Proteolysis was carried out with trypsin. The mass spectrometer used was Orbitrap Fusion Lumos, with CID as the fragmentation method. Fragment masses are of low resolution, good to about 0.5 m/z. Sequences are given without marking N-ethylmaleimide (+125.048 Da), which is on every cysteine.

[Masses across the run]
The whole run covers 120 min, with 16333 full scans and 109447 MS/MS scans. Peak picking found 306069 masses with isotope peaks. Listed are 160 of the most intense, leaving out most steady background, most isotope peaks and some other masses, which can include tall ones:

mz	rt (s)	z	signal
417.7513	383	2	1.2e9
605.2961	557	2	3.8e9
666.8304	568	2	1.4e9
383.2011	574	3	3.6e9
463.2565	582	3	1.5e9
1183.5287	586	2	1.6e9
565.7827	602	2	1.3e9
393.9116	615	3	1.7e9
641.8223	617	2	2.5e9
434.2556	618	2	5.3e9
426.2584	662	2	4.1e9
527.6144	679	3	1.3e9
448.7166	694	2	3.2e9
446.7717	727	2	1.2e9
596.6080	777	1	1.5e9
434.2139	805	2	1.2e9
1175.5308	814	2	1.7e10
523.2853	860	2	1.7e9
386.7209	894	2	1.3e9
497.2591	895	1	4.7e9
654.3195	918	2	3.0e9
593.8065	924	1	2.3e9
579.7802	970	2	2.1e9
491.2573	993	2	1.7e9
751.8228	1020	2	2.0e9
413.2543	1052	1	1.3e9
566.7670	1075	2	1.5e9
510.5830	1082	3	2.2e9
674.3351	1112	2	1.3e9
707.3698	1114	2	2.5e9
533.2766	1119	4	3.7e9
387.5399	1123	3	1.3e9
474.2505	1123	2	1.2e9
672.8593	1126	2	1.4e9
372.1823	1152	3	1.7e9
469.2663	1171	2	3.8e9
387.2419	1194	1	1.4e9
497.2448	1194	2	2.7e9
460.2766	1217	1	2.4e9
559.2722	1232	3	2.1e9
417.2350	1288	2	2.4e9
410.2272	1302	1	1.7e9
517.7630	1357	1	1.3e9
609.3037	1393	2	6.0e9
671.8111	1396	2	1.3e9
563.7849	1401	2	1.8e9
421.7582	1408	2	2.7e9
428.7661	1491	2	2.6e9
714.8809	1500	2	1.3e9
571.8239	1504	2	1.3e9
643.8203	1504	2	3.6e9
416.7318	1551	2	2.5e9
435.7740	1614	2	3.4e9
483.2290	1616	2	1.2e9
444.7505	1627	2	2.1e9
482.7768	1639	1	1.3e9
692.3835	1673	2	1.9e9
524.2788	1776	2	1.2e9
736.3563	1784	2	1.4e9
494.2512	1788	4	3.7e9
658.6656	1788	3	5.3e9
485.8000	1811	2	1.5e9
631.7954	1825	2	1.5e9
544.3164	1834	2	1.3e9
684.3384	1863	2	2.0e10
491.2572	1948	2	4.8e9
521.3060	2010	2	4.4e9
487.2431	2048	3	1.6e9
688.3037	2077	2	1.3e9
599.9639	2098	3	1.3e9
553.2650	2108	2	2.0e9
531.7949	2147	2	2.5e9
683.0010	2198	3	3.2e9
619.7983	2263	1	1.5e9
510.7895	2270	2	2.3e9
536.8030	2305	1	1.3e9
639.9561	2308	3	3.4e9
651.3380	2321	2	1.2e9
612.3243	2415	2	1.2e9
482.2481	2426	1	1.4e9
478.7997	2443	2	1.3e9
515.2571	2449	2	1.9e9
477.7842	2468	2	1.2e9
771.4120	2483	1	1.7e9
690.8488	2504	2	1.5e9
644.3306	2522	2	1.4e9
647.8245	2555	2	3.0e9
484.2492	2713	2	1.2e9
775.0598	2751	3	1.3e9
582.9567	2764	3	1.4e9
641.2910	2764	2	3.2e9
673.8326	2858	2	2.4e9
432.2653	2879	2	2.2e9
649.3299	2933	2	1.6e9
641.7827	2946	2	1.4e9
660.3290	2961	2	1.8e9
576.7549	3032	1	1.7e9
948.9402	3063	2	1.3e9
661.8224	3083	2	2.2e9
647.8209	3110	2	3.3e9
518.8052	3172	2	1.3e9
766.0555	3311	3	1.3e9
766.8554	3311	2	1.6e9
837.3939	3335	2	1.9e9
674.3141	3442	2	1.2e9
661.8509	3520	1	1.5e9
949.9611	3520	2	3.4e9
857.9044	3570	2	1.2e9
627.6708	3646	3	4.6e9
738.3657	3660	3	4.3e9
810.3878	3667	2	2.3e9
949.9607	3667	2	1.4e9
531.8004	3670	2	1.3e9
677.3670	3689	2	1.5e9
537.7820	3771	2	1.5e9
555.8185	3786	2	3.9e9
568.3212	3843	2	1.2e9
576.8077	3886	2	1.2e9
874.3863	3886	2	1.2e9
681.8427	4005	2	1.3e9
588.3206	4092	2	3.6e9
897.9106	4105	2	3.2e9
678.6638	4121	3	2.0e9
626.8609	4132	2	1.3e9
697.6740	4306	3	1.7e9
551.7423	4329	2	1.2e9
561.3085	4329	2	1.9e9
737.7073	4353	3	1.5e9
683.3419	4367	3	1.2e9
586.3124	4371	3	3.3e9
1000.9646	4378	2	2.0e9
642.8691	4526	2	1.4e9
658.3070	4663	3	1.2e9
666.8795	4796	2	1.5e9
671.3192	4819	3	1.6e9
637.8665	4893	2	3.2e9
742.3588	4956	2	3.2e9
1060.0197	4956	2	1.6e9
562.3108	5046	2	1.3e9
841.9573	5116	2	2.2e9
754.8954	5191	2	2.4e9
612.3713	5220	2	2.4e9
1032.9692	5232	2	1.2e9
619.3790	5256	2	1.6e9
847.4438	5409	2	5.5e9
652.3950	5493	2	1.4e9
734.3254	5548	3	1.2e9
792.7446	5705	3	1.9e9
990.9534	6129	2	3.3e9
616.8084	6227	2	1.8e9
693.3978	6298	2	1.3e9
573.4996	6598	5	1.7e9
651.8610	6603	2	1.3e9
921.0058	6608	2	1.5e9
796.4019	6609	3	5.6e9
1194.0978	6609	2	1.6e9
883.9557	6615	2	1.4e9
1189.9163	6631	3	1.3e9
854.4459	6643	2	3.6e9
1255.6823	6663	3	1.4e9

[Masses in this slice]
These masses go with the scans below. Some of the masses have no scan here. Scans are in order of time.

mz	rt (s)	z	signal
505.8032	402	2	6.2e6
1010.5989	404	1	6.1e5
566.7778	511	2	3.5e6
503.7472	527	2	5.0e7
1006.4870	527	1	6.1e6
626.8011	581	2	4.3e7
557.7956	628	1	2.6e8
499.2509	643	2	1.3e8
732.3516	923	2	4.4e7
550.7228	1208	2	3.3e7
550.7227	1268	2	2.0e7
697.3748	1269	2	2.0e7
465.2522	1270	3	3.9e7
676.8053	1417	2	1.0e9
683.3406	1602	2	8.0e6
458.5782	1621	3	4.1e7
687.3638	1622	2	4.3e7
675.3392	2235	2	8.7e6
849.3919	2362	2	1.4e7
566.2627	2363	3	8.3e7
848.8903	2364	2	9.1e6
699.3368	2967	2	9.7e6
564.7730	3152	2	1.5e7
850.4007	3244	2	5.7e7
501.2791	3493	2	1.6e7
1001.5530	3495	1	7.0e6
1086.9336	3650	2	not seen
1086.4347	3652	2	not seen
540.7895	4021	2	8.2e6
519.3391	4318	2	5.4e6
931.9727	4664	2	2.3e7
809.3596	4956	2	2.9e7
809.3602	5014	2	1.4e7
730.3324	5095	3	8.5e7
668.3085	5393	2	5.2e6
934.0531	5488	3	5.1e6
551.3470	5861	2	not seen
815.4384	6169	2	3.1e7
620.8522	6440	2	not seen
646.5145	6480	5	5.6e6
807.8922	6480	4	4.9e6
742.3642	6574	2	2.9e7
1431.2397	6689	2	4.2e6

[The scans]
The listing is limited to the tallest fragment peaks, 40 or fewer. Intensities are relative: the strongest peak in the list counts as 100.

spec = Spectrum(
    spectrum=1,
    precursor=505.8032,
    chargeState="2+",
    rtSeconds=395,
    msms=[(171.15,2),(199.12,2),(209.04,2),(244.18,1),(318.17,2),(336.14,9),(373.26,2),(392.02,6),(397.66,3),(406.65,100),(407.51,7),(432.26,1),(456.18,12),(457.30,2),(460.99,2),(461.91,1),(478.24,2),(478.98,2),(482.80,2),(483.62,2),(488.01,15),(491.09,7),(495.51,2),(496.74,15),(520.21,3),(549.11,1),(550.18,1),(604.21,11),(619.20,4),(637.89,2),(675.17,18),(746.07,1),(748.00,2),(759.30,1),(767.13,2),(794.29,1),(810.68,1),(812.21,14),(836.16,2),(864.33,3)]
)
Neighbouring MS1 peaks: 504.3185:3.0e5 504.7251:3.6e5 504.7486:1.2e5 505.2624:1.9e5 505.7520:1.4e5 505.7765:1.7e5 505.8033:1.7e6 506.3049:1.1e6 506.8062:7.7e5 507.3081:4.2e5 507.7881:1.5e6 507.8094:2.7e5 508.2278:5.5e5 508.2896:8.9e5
Fragment ions: 171.15 (a2), 199.12 (b2), 318.17 (b3-H2O), 336.14 (b3), 392.02 (y4), 397.66 (y8-H2O++), 406.65 (y8++), 456.18 (y9++), 491.09 (y5), 496.74 (precursor-H2O++), 520.21 (b5), 604.21 (y6), 619.20 (b6), 675.17 (y7), 812.21 (y8), 864.33 (b9)
Assignment: VVHALVSASK
Confidence: almost certain
Lower-ranked matches: none found

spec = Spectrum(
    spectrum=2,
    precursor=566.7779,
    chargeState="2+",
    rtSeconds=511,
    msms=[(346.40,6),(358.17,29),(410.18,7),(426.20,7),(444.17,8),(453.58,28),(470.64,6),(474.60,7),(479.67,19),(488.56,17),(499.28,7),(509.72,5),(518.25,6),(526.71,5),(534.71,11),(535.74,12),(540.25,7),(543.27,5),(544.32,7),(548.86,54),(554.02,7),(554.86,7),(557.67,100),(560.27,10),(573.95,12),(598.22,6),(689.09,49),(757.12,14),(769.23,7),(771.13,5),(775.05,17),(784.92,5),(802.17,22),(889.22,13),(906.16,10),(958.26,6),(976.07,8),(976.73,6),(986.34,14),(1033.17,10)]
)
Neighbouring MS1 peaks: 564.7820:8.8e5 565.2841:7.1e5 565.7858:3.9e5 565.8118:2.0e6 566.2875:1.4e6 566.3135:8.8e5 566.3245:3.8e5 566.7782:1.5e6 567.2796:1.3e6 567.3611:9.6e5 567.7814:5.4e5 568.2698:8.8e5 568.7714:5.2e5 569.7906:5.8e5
Fragment ions: 358.17 (y3), 426.20 (b5-H2O), 444.17 (b5), 479.67 (y9-H2O++), 488.56 (y9++), 557.67 (precursor-H2O++), 573.95 (y5), 689.09 (y6), 757.12 (b8-H2O), 775.05 (b8), 802.17 (y7), 889.22 (y8), 986.34 (b10), 1033.17 (y10)
Assignment: VGSSLDSEPNK
Confidence: almost certain
Lower-ranked matches: none found

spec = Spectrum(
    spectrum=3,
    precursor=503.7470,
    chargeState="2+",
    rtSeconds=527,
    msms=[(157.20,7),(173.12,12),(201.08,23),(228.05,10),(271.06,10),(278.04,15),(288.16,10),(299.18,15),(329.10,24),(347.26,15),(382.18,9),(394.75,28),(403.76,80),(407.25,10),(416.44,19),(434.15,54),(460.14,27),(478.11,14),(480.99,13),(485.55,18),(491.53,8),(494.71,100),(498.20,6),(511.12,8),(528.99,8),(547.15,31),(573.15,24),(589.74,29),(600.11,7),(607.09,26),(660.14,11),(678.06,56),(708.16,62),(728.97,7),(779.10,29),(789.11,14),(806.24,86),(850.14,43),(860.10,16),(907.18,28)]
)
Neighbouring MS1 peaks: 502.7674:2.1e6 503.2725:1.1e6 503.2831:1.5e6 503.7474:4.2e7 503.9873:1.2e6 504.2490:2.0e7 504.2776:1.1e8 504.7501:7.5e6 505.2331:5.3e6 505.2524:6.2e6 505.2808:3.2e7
Fragment ions: 173.12 (a2), 201.08 (b2), 329.10 (b3), 347.26 (y3), 403.76 (y7++), 434.15 (y4), 460.14 (b4), 494.71 (precursor-H2O++), 547.15 (y5), 573.15 (b5), 660.14 (b6), 678.06 (y6), 789.11 (b7), 806.24 (y7), 860.10 (b8)
Assignment: AEQMISEAK
Confidence: almost certain
Lower-ranked matches: none found

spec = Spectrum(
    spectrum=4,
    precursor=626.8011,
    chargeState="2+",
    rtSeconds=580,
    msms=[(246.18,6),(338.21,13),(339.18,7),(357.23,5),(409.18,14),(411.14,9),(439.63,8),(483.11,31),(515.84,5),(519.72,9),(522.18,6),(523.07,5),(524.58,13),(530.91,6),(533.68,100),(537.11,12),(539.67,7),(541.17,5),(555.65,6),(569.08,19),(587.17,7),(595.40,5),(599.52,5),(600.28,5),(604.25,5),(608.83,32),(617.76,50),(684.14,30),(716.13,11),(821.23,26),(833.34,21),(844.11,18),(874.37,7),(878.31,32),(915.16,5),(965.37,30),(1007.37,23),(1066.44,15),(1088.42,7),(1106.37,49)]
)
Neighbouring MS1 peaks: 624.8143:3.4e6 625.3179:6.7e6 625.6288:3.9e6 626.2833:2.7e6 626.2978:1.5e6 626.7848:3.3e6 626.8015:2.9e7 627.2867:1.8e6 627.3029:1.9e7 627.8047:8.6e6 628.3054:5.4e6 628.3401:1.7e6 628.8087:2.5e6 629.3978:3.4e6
Fragment ions: 246.18 (y2), 409.18 (y3), 411.14 (y6++), 439.63 (y7++), 483.11 (y8++), 524.58 (y9-H2O++), 533.68 (y9++), 537.11 (y4), 541.17 (a6), 569.08 (b6), 617.76 (precursor-H2O++), 684.14 (y5), 716.13 (b7), 821.23 (y6), 844.11 (b8), 878.31 (y7), 965.37 (y8), 1007.37 (b9), 1066.44 (y9), 1088.42 (b10-H2O), 1106.37 (b10)
Assignment: GETSGHFQYVK
Confidence: almost certain
Lower-ranked matches: none found

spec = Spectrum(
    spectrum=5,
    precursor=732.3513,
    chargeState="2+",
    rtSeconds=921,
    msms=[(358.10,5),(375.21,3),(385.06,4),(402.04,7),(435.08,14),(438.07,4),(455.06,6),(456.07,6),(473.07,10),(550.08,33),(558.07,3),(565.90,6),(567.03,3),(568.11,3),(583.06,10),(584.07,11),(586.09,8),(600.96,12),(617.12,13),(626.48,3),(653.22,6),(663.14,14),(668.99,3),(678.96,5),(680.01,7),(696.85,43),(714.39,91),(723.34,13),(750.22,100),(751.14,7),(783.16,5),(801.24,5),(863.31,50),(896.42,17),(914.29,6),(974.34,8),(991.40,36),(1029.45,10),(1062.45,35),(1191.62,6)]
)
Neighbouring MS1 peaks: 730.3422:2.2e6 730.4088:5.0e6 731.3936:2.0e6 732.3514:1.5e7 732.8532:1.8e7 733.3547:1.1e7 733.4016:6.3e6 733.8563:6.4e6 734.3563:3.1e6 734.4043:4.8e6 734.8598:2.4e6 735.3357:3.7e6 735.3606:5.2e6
Fragment ions: 385.06 (b4-NH3), 402.04 (b4), 435.08 (y4), 455.06 (b5-H2O), 456.07 (b5-NH3), 473.07 (b5), 550.08 (y5), 583.06 (b6-H2O), 584.07 (b6-NH3), 600.96 (b6), 653.22 (y12++), 663.14 (y6), 714.39 (b7), 723.34 (precursor-H2O++), 750.22 (y7), 751.14 (y7 isotope), 783.16 (b8-H2O), 801.24 (b8), 863.31 (y8), 896.42 (b9-H2O), 914.29 (b9), 974.34 (y9-NH3), 991.40 (y9), 1029.45 (b10), 1062.45 (y10)
Assignment: TGNEAQISIDSNSK
Confidence: almost certain
Lower-ranked matches: none found

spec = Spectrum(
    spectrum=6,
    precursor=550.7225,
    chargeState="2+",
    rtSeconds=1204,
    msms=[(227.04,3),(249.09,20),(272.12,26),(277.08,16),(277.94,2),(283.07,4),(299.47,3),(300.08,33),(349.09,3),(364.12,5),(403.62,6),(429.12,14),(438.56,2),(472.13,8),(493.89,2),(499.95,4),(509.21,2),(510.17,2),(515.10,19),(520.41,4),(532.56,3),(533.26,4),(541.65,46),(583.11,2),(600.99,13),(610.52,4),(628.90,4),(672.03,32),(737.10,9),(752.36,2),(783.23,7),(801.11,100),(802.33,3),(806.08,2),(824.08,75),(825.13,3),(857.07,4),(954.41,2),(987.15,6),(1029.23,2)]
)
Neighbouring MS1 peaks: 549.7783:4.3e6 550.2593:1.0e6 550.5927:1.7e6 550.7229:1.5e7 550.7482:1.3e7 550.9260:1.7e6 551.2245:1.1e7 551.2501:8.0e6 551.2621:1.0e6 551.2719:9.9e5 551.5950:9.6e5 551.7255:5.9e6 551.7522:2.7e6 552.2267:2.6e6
Fragment ions: 227.04 (y2-NH3), 272.12 (a2), 300.08 (b2), 429.12 (b3), 472.13 (y3), 499.95 (b4), 515.10 (y7++), 541.65 (precursor-H2O++), 583.11 (y4-H2O), 600.99 (y4), 628.90 (b5), 672.03 (y5), 783.23 (y6-H2O), 801.11 (y6), 857.07 (b6), 1029.23 (y7)
Assignment: ACEAECPK
Confidence: almost certain
Lower-ranked matches: none found

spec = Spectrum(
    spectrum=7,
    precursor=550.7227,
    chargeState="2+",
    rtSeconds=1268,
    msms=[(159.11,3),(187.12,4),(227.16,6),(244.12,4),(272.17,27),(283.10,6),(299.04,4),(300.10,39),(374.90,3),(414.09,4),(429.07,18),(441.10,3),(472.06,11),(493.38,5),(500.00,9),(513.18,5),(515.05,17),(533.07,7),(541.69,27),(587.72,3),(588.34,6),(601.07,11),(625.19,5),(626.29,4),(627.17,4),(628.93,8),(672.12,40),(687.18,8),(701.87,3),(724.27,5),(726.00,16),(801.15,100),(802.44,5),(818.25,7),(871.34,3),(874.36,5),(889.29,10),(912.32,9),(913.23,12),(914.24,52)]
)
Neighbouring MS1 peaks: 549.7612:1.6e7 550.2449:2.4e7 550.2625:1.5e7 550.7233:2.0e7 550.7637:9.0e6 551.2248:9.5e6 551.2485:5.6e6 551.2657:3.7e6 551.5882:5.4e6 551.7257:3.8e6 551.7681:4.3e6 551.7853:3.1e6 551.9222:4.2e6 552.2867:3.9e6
The same precursor as scan 6. Shared peaks include scan 6's b3, b4, b5, y3, y4, y5, y6 and y7++.
Fragment ions: 244.12 (y2), 300.10 (b2), 429.07 (b3), 472.06 (y3), 500.00 (b4), 515.05 (y7++), 541.69 (precursor-H2O++), 601.07 (y4), 628.93 (b5), 672.12 (y5), 801.15 (y6)
Assignment: ACEAECPK
Confidence: almost certain
Lower-ranked matches: none found

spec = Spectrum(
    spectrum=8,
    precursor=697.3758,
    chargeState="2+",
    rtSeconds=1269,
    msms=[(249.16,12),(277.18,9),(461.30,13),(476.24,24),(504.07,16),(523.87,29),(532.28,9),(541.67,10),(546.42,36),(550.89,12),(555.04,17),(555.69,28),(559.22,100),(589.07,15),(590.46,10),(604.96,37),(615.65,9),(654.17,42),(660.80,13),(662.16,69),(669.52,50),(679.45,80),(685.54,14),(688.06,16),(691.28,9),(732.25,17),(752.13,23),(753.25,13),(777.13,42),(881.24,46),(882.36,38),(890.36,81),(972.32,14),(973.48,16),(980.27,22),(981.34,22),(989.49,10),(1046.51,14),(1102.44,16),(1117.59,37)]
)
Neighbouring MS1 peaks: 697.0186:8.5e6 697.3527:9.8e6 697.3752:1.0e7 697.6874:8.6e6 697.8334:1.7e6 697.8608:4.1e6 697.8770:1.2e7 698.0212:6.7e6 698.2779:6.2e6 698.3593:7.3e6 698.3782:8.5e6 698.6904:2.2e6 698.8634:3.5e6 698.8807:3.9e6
Fragment ions: 249.16 (a2), 277.18 (b2), 461.30 (y4), 476.24 (a5), 504.07 (b5), 523.87 (y10++), 559.22 (y11++), 662.16 (y6), 688.06 (precursor-H2O++), 732.25 (b7), 777.13 (y7), 890.36 (y8), 972.32 (y9-NH3), 989.49 (y9), 1046.51 (y10), 1117.59 (y11)
Assignment: YLAGVLDSNASRK
Confidence: almost certain
Lower-ranked matches: none found

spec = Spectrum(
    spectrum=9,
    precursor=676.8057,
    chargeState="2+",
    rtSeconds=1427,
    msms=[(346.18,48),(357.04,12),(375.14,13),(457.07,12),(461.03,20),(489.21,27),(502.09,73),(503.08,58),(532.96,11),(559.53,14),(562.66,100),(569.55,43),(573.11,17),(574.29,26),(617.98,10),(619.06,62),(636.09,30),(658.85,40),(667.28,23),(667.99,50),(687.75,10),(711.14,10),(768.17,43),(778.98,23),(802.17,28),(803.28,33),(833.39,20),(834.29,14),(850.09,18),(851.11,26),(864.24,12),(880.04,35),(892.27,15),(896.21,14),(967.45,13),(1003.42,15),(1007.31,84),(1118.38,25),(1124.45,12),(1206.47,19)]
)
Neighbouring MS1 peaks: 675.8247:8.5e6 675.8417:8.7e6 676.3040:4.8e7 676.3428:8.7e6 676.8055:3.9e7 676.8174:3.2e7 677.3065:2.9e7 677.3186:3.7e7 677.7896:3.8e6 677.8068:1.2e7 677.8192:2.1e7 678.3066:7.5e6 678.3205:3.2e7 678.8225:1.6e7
Fragment ions: 357.04 (y3-H2O), 375.14 (y3), 489.21 (y4), 569.55 (y10++), 636.09 (y5), 667.99 (precursor-H2O++), 864.24 (b8), 880.04 (y7), 967.45 (y8)
Assignment: VDNGSDEFNSIR
Confidence: almost certain
Lower-ranked matches: none found

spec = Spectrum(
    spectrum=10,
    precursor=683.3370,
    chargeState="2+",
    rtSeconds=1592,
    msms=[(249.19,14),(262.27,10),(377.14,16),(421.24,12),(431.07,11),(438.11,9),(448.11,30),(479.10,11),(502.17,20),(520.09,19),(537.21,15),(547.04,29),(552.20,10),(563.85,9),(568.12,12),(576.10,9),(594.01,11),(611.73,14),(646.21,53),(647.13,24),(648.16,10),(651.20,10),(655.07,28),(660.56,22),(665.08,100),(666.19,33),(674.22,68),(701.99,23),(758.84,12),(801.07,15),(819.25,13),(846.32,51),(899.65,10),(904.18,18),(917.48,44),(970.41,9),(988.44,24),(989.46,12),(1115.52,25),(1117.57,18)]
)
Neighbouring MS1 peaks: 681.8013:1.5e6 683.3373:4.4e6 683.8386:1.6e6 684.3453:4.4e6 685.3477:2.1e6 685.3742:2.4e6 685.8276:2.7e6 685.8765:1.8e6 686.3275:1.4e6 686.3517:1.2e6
Fragment ions: 249.19 (b2), 262.27 (y2), 377.14 (y3), 431.07 (b4-H2O or y4-NH3), 448.11 (y4), 502.17 (b5-H2O), 520.09 (b5), 547.04 (y5), 646.21 (y6), 647.13 (y6 isotope), 674.22 (precursor-H2O++), 819.25 (b8), 846.32 (y8), 917.48 (y9), 970.41 (y10-H2O), 988.44 (y10), 1117.57 (y11)
Assignment: M(+15.99)TEAASIVVADSR
Confidence: almost certain
Lower-ranked matches: none found

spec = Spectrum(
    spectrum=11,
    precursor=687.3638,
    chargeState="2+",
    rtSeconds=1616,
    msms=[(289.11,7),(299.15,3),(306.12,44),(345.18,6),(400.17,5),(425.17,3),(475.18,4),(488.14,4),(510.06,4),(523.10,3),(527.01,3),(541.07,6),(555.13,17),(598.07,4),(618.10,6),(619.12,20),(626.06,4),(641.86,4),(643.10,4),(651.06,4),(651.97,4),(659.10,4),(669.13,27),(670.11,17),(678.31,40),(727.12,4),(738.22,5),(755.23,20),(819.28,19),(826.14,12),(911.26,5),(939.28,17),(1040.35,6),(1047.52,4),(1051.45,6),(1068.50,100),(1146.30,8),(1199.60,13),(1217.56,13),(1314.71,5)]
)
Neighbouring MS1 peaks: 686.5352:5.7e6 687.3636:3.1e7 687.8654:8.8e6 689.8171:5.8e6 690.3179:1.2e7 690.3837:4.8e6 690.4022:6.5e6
Fragment ions: 289.11 (y2-NH3), 299.15 (a3), 306.12 (y2), 555.13 (b5), 619.12 (y5), 626.06 (b6), 678.31 (precursor-H2O++), 738.22 (b7-NH3), 755.23 (b7), 819.28 (y7), 826.14 (b8), 939.28 (b9), 1040.35 (a10), 1047.52 (y9), 1051.45 (b10-NH3), 1068.50 (b10), 1146.30 (y10), 1199.60 (b11), 1217.56 (y11)
Assignment: RAVVEAEAIEMR
Confidence: almost certain
Lower-ranked matches: none found

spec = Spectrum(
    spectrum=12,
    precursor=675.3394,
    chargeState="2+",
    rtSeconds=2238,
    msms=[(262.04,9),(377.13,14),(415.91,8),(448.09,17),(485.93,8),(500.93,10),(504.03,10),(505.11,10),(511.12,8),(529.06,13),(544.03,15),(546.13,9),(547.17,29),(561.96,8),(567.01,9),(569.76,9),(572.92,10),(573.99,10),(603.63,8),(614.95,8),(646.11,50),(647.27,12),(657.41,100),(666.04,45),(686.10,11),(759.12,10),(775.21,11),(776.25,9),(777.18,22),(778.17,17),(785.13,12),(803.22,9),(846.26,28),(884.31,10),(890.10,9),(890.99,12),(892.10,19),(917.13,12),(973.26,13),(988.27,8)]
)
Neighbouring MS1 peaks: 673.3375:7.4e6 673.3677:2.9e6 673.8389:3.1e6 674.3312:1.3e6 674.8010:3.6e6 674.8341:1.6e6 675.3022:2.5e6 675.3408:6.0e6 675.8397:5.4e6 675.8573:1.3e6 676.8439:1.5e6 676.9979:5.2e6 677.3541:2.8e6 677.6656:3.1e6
Compared with scan 10, this peptide measures about 16.00 Da lighter. Shared peaks include scan 10's y2, y3, y4, y5, y6, y8, y9 and y10. Shifted by that mass: scan 10's b5 to 504.03, b8 to 803.22.
Fragment ions: 262.04 (y2), 377.13 (y3), 448.09 (y4), 485.93 (b5-H2O), 504.03 (b5), 529.06 (y5-H2O), 547.17 (y5), 572.92 (b6-H2O), 646.11 (y6), 647.27 (y6 isotope), 666.04 (precursor-H2O++), 686.10 (b7-H2O), 759.12 (y7), 785.13 (b8-H2O), 803.22 (b8), 846.26 (y8), 884.31 (b9-H2O), 917.13 (y9), 973.26 (b10), 988.27 (y10)
Assignment: MTEAASIVVADSR
Confidence: almost certain
Lower-ranked matches: none found

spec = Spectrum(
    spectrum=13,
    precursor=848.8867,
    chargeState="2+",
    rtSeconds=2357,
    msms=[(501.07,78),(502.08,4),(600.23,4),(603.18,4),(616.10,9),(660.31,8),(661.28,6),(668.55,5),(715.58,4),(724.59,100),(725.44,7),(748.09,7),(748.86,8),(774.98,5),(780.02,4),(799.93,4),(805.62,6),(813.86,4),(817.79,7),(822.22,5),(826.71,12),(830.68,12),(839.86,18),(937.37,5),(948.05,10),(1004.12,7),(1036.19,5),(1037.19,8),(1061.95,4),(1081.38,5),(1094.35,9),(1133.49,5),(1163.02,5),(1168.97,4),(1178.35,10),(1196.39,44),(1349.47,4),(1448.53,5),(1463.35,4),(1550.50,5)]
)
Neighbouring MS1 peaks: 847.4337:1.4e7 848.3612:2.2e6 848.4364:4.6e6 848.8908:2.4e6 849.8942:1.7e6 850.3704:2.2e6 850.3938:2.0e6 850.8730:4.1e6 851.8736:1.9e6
Fragment ions: 501.07 (y5), 502.08 (y5 isotope), 603.18 (b5), 616.10 (y6), 724.59 (y12++), 839.86 (precursor-H2O++), 1081.38 (b8), 1094.35 (y9), 1178.35 (b9-H2O), 1196.39 (b9)
Assignment: FTPEQCHIDPATGR
Confidence: highly likely
Lower-ranked matches: none found

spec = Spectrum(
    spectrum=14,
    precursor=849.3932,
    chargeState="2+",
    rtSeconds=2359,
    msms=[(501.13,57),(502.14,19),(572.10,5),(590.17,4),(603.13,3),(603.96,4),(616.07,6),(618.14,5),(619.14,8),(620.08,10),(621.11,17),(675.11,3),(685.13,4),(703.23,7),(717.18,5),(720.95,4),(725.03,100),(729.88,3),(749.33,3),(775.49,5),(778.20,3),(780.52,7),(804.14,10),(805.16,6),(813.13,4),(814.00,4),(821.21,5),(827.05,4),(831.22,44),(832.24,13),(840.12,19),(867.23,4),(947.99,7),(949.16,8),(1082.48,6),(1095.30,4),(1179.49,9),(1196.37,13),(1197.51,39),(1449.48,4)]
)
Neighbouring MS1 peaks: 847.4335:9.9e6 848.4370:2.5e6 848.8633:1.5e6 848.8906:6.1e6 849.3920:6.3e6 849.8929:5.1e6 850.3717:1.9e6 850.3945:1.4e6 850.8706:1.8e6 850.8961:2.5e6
Fragment ions: 501.13 (y5), 502.14 (y5 isotope), 603.13 (b5), 616.07 (y6), 725.03 (y12++), 775.49 (y13++), 813.13 (b6-H2O), 814.00 (b6-NH3), 831.22 (b6), 832.24 (b6 isotope), 840.12 (precursor-H2O++), 1179.49 (b9-NH3), 1196.37 (b9)
Assignment: FTPEQCHIDPATGR isolated at M+1
Confidence: almost certain
Lower-ranked matches: none found

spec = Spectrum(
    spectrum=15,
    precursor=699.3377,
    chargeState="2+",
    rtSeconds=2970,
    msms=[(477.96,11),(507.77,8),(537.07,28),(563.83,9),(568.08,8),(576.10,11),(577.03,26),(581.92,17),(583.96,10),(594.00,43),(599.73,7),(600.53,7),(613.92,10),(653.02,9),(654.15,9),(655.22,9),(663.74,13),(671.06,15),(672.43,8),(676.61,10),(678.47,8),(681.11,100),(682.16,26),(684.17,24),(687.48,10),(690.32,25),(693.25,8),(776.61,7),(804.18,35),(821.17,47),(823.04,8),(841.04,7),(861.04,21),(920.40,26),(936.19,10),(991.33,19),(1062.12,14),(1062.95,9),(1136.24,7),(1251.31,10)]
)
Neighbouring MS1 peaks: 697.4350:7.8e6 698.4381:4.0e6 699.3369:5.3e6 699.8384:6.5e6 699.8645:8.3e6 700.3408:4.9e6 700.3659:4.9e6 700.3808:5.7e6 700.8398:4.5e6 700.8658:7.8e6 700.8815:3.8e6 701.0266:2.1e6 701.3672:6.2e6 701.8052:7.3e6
Fragment ions: 477.96 (b5), 537.07 (y4), 576.10 (y5-H2O), 577.03 (b6), 594.00 (y5), 690.32 (precursor-H2O++), 693.25 (y6), 804.18 (b8), 821.17 (y7), 920.40 (y8), 991.33 (y9), 1136.24 (b11), 1251.31 (b12)
Assignment: DGYAAVQVGFQDK
Confidence: almost certain
Lower-ranked matches: none found

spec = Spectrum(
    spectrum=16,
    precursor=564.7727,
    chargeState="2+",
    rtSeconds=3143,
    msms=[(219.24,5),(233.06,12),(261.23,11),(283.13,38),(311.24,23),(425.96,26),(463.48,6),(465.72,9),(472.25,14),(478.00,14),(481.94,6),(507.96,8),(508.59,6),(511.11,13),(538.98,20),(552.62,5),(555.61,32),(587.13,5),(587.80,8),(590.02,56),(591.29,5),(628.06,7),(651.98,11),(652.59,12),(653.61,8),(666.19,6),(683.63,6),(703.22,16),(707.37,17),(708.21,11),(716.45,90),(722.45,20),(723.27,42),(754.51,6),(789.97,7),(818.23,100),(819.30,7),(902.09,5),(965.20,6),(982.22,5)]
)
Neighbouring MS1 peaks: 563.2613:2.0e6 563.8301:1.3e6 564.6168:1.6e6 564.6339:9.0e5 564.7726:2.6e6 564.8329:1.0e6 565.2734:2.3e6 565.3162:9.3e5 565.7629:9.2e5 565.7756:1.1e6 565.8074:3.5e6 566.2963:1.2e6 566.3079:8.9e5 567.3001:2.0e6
Fragment ions: 283.13 (a2), 311.24 (b2), 425.96 (b3), 511.11 (a4), 538.98 (b4), 555.61 (precursor-H2O++), 590.02 (y5), 703.22 (y6), 818.23 (y7), 819.30 (y7 isotope), 982.22 (b8)
Assignment: YFDLPQSMK
Confidence: highly likely
Lower-ranked matches: none found

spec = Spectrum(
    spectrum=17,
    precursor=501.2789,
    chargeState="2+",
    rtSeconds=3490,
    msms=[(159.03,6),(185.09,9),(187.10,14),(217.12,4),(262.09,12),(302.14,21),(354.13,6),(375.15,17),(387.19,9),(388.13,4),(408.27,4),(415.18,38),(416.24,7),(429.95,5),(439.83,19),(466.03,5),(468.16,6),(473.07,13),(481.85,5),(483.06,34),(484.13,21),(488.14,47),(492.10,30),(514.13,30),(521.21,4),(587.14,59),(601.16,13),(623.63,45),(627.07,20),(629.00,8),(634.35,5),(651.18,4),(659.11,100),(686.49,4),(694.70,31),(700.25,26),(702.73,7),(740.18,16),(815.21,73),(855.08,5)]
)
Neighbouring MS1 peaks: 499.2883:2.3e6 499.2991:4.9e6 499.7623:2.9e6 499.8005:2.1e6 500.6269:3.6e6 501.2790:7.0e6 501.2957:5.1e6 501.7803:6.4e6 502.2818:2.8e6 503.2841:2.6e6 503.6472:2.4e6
Fragment ions: 159.03 (a2), 187.10 (b2), 262.09 (y2), 302.14 (b3), 375.15 (y3), 408.27 (y7++), 415.18 (b4), 416.24 (b4 isotope), 488.14 (y4), 492.10 (precursor-H2O++), 514.13 (b5), 587.14 (y5), 627.07 (b6), 700.25 (y6), 740.18 (b7), 815.21 (y7)
Assignment: DADLVLLDK
Confidence: almost certain
Lower-ranked matches: none found

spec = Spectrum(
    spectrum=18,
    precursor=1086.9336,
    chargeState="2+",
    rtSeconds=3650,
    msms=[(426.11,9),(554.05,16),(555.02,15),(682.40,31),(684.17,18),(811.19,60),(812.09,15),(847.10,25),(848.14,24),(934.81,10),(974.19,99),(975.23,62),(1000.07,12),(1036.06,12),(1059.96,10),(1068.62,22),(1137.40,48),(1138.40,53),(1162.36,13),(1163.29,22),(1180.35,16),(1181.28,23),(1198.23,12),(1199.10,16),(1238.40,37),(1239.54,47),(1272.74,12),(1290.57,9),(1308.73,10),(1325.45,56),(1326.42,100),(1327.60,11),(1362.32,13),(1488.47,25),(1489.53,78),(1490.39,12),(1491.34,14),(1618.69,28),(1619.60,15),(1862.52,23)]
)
Fragment ions: 426.11 (b3), 554.05 (y4), 682.40 (y5), 684.17 (b5), 811.19 (y6), 812.09 (y6 isotope), 847.10 (b6), 974.19 (y7), 975.23 (y7 isotope), 1137.40 (y8), 1180.35 (b9-H2O), 1198.23 (b9), 1238.40 (y9), 1325.45 (y10), 1488.47 (y11), 1618.69 (b12), 1619.60 (b12 isotope)
Assignment: YFDEEYSTYYEQDYEK isolated at M+1
Confidence: almost certain
Lower-ranked matches: none found

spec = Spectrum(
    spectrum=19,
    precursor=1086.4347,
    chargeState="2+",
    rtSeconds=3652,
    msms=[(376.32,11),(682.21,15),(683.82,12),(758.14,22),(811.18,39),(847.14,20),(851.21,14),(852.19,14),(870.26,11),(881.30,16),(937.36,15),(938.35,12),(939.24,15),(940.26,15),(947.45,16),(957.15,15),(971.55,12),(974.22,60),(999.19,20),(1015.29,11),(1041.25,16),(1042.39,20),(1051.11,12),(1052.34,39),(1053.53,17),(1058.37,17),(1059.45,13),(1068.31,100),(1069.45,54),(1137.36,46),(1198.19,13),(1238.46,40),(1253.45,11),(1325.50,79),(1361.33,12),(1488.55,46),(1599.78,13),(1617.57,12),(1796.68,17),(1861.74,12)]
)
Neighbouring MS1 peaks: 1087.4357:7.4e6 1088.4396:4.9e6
Fragment ions: 682.21 (y5), 811.18 (y6), 847.14 (b6), 974.22 (y7), 1137.36 (y8), 1238.46 (y9), 1325.50 (y10), 1361.33 (b10), 1488.55 (y11), 1617.57 (y12), 1861.74 (y14)
Assignment: YFDEEYSTYYEQDYEK
Confidence: almost certain
Lower-ranked matches: none found

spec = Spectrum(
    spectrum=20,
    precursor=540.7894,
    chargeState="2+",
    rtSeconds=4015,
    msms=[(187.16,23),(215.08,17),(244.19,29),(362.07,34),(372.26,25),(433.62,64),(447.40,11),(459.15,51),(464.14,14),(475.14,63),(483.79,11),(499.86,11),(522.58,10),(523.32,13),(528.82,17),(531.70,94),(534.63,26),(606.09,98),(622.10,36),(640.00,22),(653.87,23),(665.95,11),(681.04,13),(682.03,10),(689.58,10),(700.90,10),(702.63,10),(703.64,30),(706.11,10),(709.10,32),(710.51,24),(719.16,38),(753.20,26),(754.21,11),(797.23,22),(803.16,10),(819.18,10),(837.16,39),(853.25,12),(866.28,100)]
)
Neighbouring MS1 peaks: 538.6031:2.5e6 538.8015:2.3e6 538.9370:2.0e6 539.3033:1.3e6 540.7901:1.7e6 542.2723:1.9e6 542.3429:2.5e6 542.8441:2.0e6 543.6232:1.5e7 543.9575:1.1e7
Fragment ions: 187.16 (a2), 215.08 (b2), 244.19 (y2), 362.07 (b3), 372.26 (y3), 433.62 (y7++), 459.15 (y4), 475.14 (b4), 531.70 (precursor-H2O++), 606.09 (y5), 622.10 (b5), 709.10 (b6), 719.16 (y6), 819.18 (b7-H2O), 837.16 (b7), 866.28 (y7)
Assignment: DVFLFSQPK
Confidence: almost certain
Lower-ranked matches: none found

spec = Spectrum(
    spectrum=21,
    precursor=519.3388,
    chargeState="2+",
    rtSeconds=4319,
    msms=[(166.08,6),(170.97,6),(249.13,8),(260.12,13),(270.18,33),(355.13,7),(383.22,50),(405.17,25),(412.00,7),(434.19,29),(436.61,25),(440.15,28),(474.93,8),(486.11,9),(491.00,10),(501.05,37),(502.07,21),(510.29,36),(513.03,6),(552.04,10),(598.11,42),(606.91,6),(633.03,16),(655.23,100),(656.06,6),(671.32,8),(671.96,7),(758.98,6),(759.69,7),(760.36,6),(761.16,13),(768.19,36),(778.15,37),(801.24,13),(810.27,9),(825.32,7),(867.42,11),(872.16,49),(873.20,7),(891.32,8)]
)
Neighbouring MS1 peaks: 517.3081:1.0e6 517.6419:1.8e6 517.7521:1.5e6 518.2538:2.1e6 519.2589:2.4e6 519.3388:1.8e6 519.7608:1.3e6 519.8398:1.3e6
Fragment ions: 170.97 (b2), 260.12 (y2), 270.18 (b3), 355.13 (a4), 383.22 (b4), 434.19 (y9++), 440.15 (b5), 491.00 (y10++), 501.05 (y5), 510.29 (precursor-H2O++), 598.11 (y6), 655.23 (y7), 656.06 (y7 isotope), 760.36 (b9-H2O), 768.19 (y8), 778.15 (b9), 867.42 (y9), 891.32 (b10)
Assignment: GIVLGPAAVLK
Confidence: almost certain
Lower-ranked matches: none found

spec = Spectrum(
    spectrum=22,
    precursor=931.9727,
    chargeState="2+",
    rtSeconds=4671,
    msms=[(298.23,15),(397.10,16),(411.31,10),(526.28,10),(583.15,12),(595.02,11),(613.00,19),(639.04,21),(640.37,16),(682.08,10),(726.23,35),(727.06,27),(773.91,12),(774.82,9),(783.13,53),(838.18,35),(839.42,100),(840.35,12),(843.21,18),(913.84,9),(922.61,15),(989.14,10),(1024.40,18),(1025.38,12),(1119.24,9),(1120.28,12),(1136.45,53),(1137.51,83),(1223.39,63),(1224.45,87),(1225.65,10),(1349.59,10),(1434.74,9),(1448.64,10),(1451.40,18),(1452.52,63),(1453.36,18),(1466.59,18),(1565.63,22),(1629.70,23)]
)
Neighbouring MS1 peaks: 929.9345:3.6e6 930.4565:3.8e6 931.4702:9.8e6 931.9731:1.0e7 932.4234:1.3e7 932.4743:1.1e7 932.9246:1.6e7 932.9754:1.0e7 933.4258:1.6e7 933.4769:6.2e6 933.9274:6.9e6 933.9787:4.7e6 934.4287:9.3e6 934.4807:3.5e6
Fragment ions: 298.23 (b3), 397.10 (y3), 411.31 (b4), 583.15 (y5), 639.04 (b5), 640.37 (y6), 726.23 (b6), 773.91 (y14-H2O++), 783.13 (y14++), 838.18 (y8), 839.42 (y15++), 922.61 (precursor-H2O++), 1024.40 (b9), 1025.38 (b9 isotope), 1136.45 (y11), 1223.39 (y12), 1349.59 (b13-NH3), 1448.64 (b14-NH3), 1451.40 (y13)
Assignment: ALILCSPSNPTGSVYSK isolated at M+1
Confidence: about even
Lower-ranked matches: ALILCSPSN(+0.98)PTGSVYSK - about even

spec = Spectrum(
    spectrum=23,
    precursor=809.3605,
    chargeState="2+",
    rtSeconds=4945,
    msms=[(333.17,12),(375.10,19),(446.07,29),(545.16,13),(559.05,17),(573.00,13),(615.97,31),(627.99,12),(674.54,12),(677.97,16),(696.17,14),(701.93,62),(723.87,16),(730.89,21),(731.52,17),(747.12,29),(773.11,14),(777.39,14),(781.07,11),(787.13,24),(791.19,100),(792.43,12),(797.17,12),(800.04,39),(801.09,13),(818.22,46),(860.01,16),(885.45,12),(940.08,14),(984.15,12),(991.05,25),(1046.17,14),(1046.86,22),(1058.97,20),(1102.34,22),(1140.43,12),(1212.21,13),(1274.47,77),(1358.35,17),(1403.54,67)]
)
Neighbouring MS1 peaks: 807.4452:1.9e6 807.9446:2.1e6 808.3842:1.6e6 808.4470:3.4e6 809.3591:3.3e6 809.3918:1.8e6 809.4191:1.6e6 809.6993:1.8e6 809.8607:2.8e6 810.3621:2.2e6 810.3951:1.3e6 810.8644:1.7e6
Fragment ions: 375.10 (y3), 446.07 (y4), 559.05 (y5), 701.93 (y11++), 818.22 (y8), 1046.17 (y9), 1274.47 (y10), 1358.35 (b11), 1403.54 (y11)
Assignment: TLECCSGDLADLK
Confidence: almost certain
Lower-ranked matches: none found

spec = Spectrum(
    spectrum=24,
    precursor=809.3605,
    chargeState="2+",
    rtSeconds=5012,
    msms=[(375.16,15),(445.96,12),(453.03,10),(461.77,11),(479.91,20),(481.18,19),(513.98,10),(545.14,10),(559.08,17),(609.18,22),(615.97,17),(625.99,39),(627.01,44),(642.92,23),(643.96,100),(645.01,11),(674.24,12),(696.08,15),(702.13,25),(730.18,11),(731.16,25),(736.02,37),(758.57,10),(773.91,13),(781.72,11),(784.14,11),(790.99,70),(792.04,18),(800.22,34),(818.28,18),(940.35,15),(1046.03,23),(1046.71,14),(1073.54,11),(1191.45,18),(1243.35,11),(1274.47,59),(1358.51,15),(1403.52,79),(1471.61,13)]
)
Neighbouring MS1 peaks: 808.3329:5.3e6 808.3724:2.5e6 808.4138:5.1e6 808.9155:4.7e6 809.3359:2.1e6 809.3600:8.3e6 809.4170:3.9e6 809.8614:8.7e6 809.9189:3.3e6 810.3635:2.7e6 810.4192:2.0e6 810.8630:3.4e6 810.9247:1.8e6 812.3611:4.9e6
The same precursor as scan 23. Recurring here: that scan's b11, y3, y4, y5, y8, y10, y11 and y11++.
Fragment ions: 375.16 (y3), 445.96 (y4), 559.08 (y5), 674.24 (y6), 702.13 (y11++), 731.16 (y7), 818.28 (y8), 1243.35 (b10), 1274.47 (y10), 1358.51 (b11), 1403.52 (y11), 1471.61 (b12)
Assignment: TLECCSGDLADLK
Confidence: almost certain
Lower-ranked matches: none found

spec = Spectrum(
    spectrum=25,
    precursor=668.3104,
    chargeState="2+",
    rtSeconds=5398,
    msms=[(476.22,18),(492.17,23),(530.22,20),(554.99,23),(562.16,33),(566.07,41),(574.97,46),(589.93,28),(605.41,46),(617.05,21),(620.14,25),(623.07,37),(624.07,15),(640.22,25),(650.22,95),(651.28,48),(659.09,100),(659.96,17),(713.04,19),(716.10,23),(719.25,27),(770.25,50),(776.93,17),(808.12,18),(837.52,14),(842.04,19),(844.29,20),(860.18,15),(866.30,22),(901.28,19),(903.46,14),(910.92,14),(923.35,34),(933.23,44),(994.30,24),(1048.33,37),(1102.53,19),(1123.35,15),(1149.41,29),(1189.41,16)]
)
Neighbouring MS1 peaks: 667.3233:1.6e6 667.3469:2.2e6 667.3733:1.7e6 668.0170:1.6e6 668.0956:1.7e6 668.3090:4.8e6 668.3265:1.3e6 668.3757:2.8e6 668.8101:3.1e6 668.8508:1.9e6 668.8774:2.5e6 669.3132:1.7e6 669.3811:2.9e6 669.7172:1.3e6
Fragment ions: 476.22 (y4), 566.07 (b5), 623.07 (y5), 624.07 (y5 isotope), 659.09 (precursor-H2O++), 713.04 (b6), 770.25 (y6), 860.18 (b7), 933.23 (y7), 1048.33 (y8), 1149.41 (y9), 1189.41 (b10)
Assignment: DATDYFFELSK
Confidence: almost certain
Lower-ranked matches: none found

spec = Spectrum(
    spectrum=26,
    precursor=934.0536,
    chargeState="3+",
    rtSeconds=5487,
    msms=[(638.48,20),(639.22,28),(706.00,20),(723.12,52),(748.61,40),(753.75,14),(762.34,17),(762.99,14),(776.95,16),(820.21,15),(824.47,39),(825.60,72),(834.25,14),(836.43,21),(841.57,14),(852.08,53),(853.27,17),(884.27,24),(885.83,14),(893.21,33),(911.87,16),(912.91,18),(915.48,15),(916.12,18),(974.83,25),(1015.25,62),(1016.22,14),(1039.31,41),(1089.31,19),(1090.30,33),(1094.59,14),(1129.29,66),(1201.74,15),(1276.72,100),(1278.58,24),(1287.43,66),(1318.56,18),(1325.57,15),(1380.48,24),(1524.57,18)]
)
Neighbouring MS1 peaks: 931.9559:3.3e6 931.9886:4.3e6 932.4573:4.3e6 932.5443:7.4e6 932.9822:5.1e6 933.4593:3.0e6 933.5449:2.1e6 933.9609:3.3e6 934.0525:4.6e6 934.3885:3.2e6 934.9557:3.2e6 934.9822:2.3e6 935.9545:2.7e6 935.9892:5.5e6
Fragment ions: no ion series assigned
Assignment: unassigned

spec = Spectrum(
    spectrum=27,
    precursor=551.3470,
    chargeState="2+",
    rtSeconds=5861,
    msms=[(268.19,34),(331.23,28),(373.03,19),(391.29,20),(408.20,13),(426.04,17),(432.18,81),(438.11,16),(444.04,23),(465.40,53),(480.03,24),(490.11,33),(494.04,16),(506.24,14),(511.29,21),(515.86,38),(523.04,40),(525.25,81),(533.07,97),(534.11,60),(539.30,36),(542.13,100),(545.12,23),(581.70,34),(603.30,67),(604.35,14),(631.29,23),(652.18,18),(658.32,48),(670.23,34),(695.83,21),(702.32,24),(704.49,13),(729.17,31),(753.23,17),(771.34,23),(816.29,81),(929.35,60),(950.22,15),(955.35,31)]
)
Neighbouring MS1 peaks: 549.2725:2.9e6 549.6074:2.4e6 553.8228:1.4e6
Fragment ions: 331.23 (y3), 373.03 (b4), 426.04 (b5-H2O), 432.18 (y4), 444.04 (b5), 465.40 (y9++), 515.86 (y10++), 542.13 (precursor-H2O++), 545.12 (y5), 652.18 (b7-H2O), 658.32 (y6), 670.23 (b7), 729.17 (y7), 753.23 (b8-H2O), 771.34 (b8), 816.29 (y8), 929.35 (y9), 955.35 (b10)
Assignment: ATLSALLTALK
Confidence: almost certain
Lower-ranked matches: none found

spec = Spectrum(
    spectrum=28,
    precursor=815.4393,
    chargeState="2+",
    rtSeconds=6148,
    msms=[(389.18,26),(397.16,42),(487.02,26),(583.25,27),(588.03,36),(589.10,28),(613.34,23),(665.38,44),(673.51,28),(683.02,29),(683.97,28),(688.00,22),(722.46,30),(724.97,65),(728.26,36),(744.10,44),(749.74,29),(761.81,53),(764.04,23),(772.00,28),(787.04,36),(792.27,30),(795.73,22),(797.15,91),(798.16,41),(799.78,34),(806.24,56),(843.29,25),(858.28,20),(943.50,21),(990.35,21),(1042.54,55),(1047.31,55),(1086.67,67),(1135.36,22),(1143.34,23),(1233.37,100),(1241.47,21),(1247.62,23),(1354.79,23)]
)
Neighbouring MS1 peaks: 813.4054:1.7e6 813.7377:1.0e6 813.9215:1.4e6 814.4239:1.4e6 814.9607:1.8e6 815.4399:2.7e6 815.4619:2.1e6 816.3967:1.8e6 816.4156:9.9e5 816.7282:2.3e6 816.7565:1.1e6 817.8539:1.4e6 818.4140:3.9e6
Fragment ions: 389.18 (y3), 583.25 (b6), 613.34 (y5-H2O), 728.26 (y6), 787.04 (y14++ or b8), 806.24 (precursor-H2O++), 843.29 (y7), 990.35 (y8), 1047.31 (y9), 1241.47 (b12), 1247.62 (y11), 1354.79 (b13)
Assignment: GLIVAEGFDPEIIEK
Confidence: almost certain
Lower-ranked matches: none found

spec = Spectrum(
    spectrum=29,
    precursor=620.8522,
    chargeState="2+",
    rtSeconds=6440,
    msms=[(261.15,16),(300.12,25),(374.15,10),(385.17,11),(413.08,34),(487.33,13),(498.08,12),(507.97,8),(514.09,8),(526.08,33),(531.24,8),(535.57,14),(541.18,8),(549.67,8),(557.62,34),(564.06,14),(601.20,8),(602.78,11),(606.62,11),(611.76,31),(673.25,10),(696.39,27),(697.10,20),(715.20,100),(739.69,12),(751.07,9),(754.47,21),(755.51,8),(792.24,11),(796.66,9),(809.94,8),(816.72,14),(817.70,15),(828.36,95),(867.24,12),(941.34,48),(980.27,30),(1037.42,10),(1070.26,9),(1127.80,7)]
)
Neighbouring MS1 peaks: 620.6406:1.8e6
Fragment ions: 261.15 (y3), 300.12 (b3), 374.15 (y4), 385.17 (a4), 413.08 (b4), 487.33 (y5), 507.97 (b5-H2O), 526.08 (b5), 535.57 (y9++), 564.06 (y10++), 611.76 (precursor-H2O++), 715.20 (y6), 754.47 (b6), 755.51 (b6 isotope), 828.36 (y7), 867.24 (b7), 941.34 (y8), 980.27 (b8), 1037.42 (b9), 1070.26 (y9)
Assignment: LGELICLLGGK
Confidence: almost certain
Lower-ranked matches: none found

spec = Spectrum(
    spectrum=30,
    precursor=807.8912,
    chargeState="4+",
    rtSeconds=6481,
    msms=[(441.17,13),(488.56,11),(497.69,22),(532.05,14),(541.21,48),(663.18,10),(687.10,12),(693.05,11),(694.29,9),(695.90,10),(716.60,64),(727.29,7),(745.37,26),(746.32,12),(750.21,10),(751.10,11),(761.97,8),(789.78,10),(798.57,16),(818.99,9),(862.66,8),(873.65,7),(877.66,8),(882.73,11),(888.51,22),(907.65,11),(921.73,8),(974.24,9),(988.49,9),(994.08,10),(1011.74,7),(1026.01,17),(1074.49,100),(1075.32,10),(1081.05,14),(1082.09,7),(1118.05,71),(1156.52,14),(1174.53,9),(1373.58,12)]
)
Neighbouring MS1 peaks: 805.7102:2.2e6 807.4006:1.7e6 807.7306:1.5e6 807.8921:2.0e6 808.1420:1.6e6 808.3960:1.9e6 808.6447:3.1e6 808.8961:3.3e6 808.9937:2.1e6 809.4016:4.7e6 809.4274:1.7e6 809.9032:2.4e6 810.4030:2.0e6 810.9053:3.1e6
Fragment ions: 441.17 (b8++), 497.69 (b9++), 541.21 (b10++), 693.05 (b6), 716.60 (y17+++), 745.37 (y18+++), 761.97 (b7-H2O), 818.99 (y12++), 877.66 (b16++), 888.51 (y22+++), 921.73 (y23+++), 994.08 (b9), 1011.74 (y25+++), 1026.01 (y16++), 1074.49 (y17++), 1081.05 (b10), 1082.09 (b10 isotope), 1118.05 (y18++), 1174.53 (y19++)
Assignment: GHRDVQSTLSPGDQLYQVIQSWEHYRE
Confidence: highly likely
Lower-ranked matches: none found

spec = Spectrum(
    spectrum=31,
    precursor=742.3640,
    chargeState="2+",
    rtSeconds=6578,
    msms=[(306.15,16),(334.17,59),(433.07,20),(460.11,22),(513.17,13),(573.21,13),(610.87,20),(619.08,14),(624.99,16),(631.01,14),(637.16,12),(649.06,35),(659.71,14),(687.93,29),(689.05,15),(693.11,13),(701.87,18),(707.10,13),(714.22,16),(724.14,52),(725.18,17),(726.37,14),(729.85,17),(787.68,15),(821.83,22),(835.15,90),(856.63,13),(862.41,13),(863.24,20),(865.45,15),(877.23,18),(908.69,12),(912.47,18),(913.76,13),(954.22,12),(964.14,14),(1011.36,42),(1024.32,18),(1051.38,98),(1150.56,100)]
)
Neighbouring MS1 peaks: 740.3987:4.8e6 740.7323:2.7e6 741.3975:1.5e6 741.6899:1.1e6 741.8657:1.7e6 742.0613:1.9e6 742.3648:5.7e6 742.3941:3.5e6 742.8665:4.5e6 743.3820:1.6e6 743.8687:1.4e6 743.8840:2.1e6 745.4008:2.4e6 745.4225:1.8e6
Fragment ions: 306.15 (a2), 334.17 (b2), 433.07 (b3), 460.11 (y4), 573.21 (y5), 631.01 (b5-H2O), 649.06 (b5), 835.15 (y7), 964.14 (y8), 1024.32 (b8), 1051.38 (y9), 1150.56 (y10)
Assignment: FWVSEFDIDGIR
Confidence: almost certain
Lower-ranked matches: none found

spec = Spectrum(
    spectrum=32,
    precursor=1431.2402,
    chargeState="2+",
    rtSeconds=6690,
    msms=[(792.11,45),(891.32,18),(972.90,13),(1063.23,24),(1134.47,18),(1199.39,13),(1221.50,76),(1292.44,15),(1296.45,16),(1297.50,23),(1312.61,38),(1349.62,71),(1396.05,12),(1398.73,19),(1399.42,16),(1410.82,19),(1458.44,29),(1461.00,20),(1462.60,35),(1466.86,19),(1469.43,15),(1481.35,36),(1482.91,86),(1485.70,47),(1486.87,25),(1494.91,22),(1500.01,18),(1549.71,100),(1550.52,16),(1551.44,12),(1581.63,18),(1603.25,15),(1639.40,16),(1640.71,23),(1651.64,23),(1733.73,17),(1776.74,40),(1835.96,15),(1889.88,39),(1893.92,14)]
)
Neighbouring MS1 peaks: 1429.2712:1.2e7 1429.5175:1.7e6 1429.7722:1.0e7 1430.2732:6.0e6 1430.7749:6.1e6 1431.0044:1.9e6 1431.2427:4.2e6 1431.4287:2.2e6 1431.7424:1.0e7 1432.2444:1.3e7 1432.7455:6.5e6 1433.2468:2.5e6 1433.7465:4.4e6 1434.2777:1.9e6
Fragment ions: 792.11 (y7), 891.32 (y8), 1134.47 (y11), 1199.39 (b11), 1221.50 (y12), 1292.44 (y13), 1312.61 (b12), 1349.62 (y14), 1462.60 (y15), 1549.71 (y16), 1550.52 (y16 isotope), 1640.71 (b16), 1776.74 (y18), 1889.88 (y19)
Assignment: MEIDAIGEILNISLGASATAVSTMLNAR
Confidence: highly likely
Lower-ranked matches: none found

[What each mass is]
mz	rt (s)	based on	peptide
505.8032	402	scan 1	VVHALVSASK
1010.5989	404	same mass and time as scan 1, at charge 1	VVHALVSASK
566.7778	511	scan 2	VGSSLDSEPNK
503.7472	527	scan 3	AEQMISEAK
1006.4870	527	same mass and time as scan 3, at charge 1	AEQMISEAK
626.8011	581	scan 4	GETSGHFQYVK
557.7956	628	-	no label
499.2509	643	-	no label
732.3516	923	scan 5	TGNEAQISIDSNSK
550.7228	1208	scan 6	ACEAECPK
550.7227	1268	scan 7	ACEAECPK
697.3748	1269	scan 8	YLAGVLDSNASRK
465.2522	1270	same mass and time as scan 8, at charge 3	YLAGVLDSNASRK
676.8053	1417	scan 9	VDNGSDEFNSIR
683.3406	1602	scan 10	M(+15.99)TEAASIVVADSR
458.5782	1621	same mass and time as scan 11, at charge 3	RAVVEAEAIEMR
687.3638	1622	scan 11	RAVVEAEAIEMR
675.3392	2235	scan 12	MTEAASIVVADSR
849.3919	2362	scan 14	FTPEQCHIDPATGR isolated at M+1
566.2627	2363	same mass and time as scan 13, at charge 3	FTPEQCHIDPATGR
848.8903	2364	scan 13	FTPEQCHIDPATGR
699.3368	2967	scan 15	DGYAAVQVGFQDK
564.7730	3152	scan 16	YFDLPQSMK
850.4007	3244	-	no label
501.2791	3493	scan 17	DADLVLLDK
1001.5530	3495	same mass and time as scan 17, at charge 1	DADLVLLDK
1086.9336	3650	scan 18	YFDEEYSTYYEQDYEK isolated at M+1
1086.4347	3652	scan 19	YFDEEYSTYYEQDYEK
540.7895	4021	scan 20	DVFLFSQPK
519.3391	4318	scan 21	GIVLGPAAVLK
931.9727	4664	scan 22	ALILCSPSNPTGSVYSK isolated at M+1 (uncertain)
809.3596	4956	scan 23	TLECCSGDLADLK
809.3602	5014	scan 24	TLECCSGDLADLK
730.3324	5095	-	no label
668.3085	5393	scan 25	DATDYFFELSK
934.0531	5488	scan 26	no label
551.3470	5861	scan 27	ATLSALLTALK
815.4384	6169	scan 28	GLIVAEGFDPEIIEK
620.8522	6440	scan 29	LGELICLLGGK
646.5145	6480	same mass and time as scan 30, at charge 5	GHRDVQSTLSPGDQLYQVIQSWEHYRE
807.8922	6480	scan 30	GHRDVQSTLSPGDQLYQVIQSWEHYRE
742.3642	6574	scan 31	FWVSEFDIDGIR
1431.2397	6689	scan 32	MEIDAIGEILNISLGASATAVSTMLNAR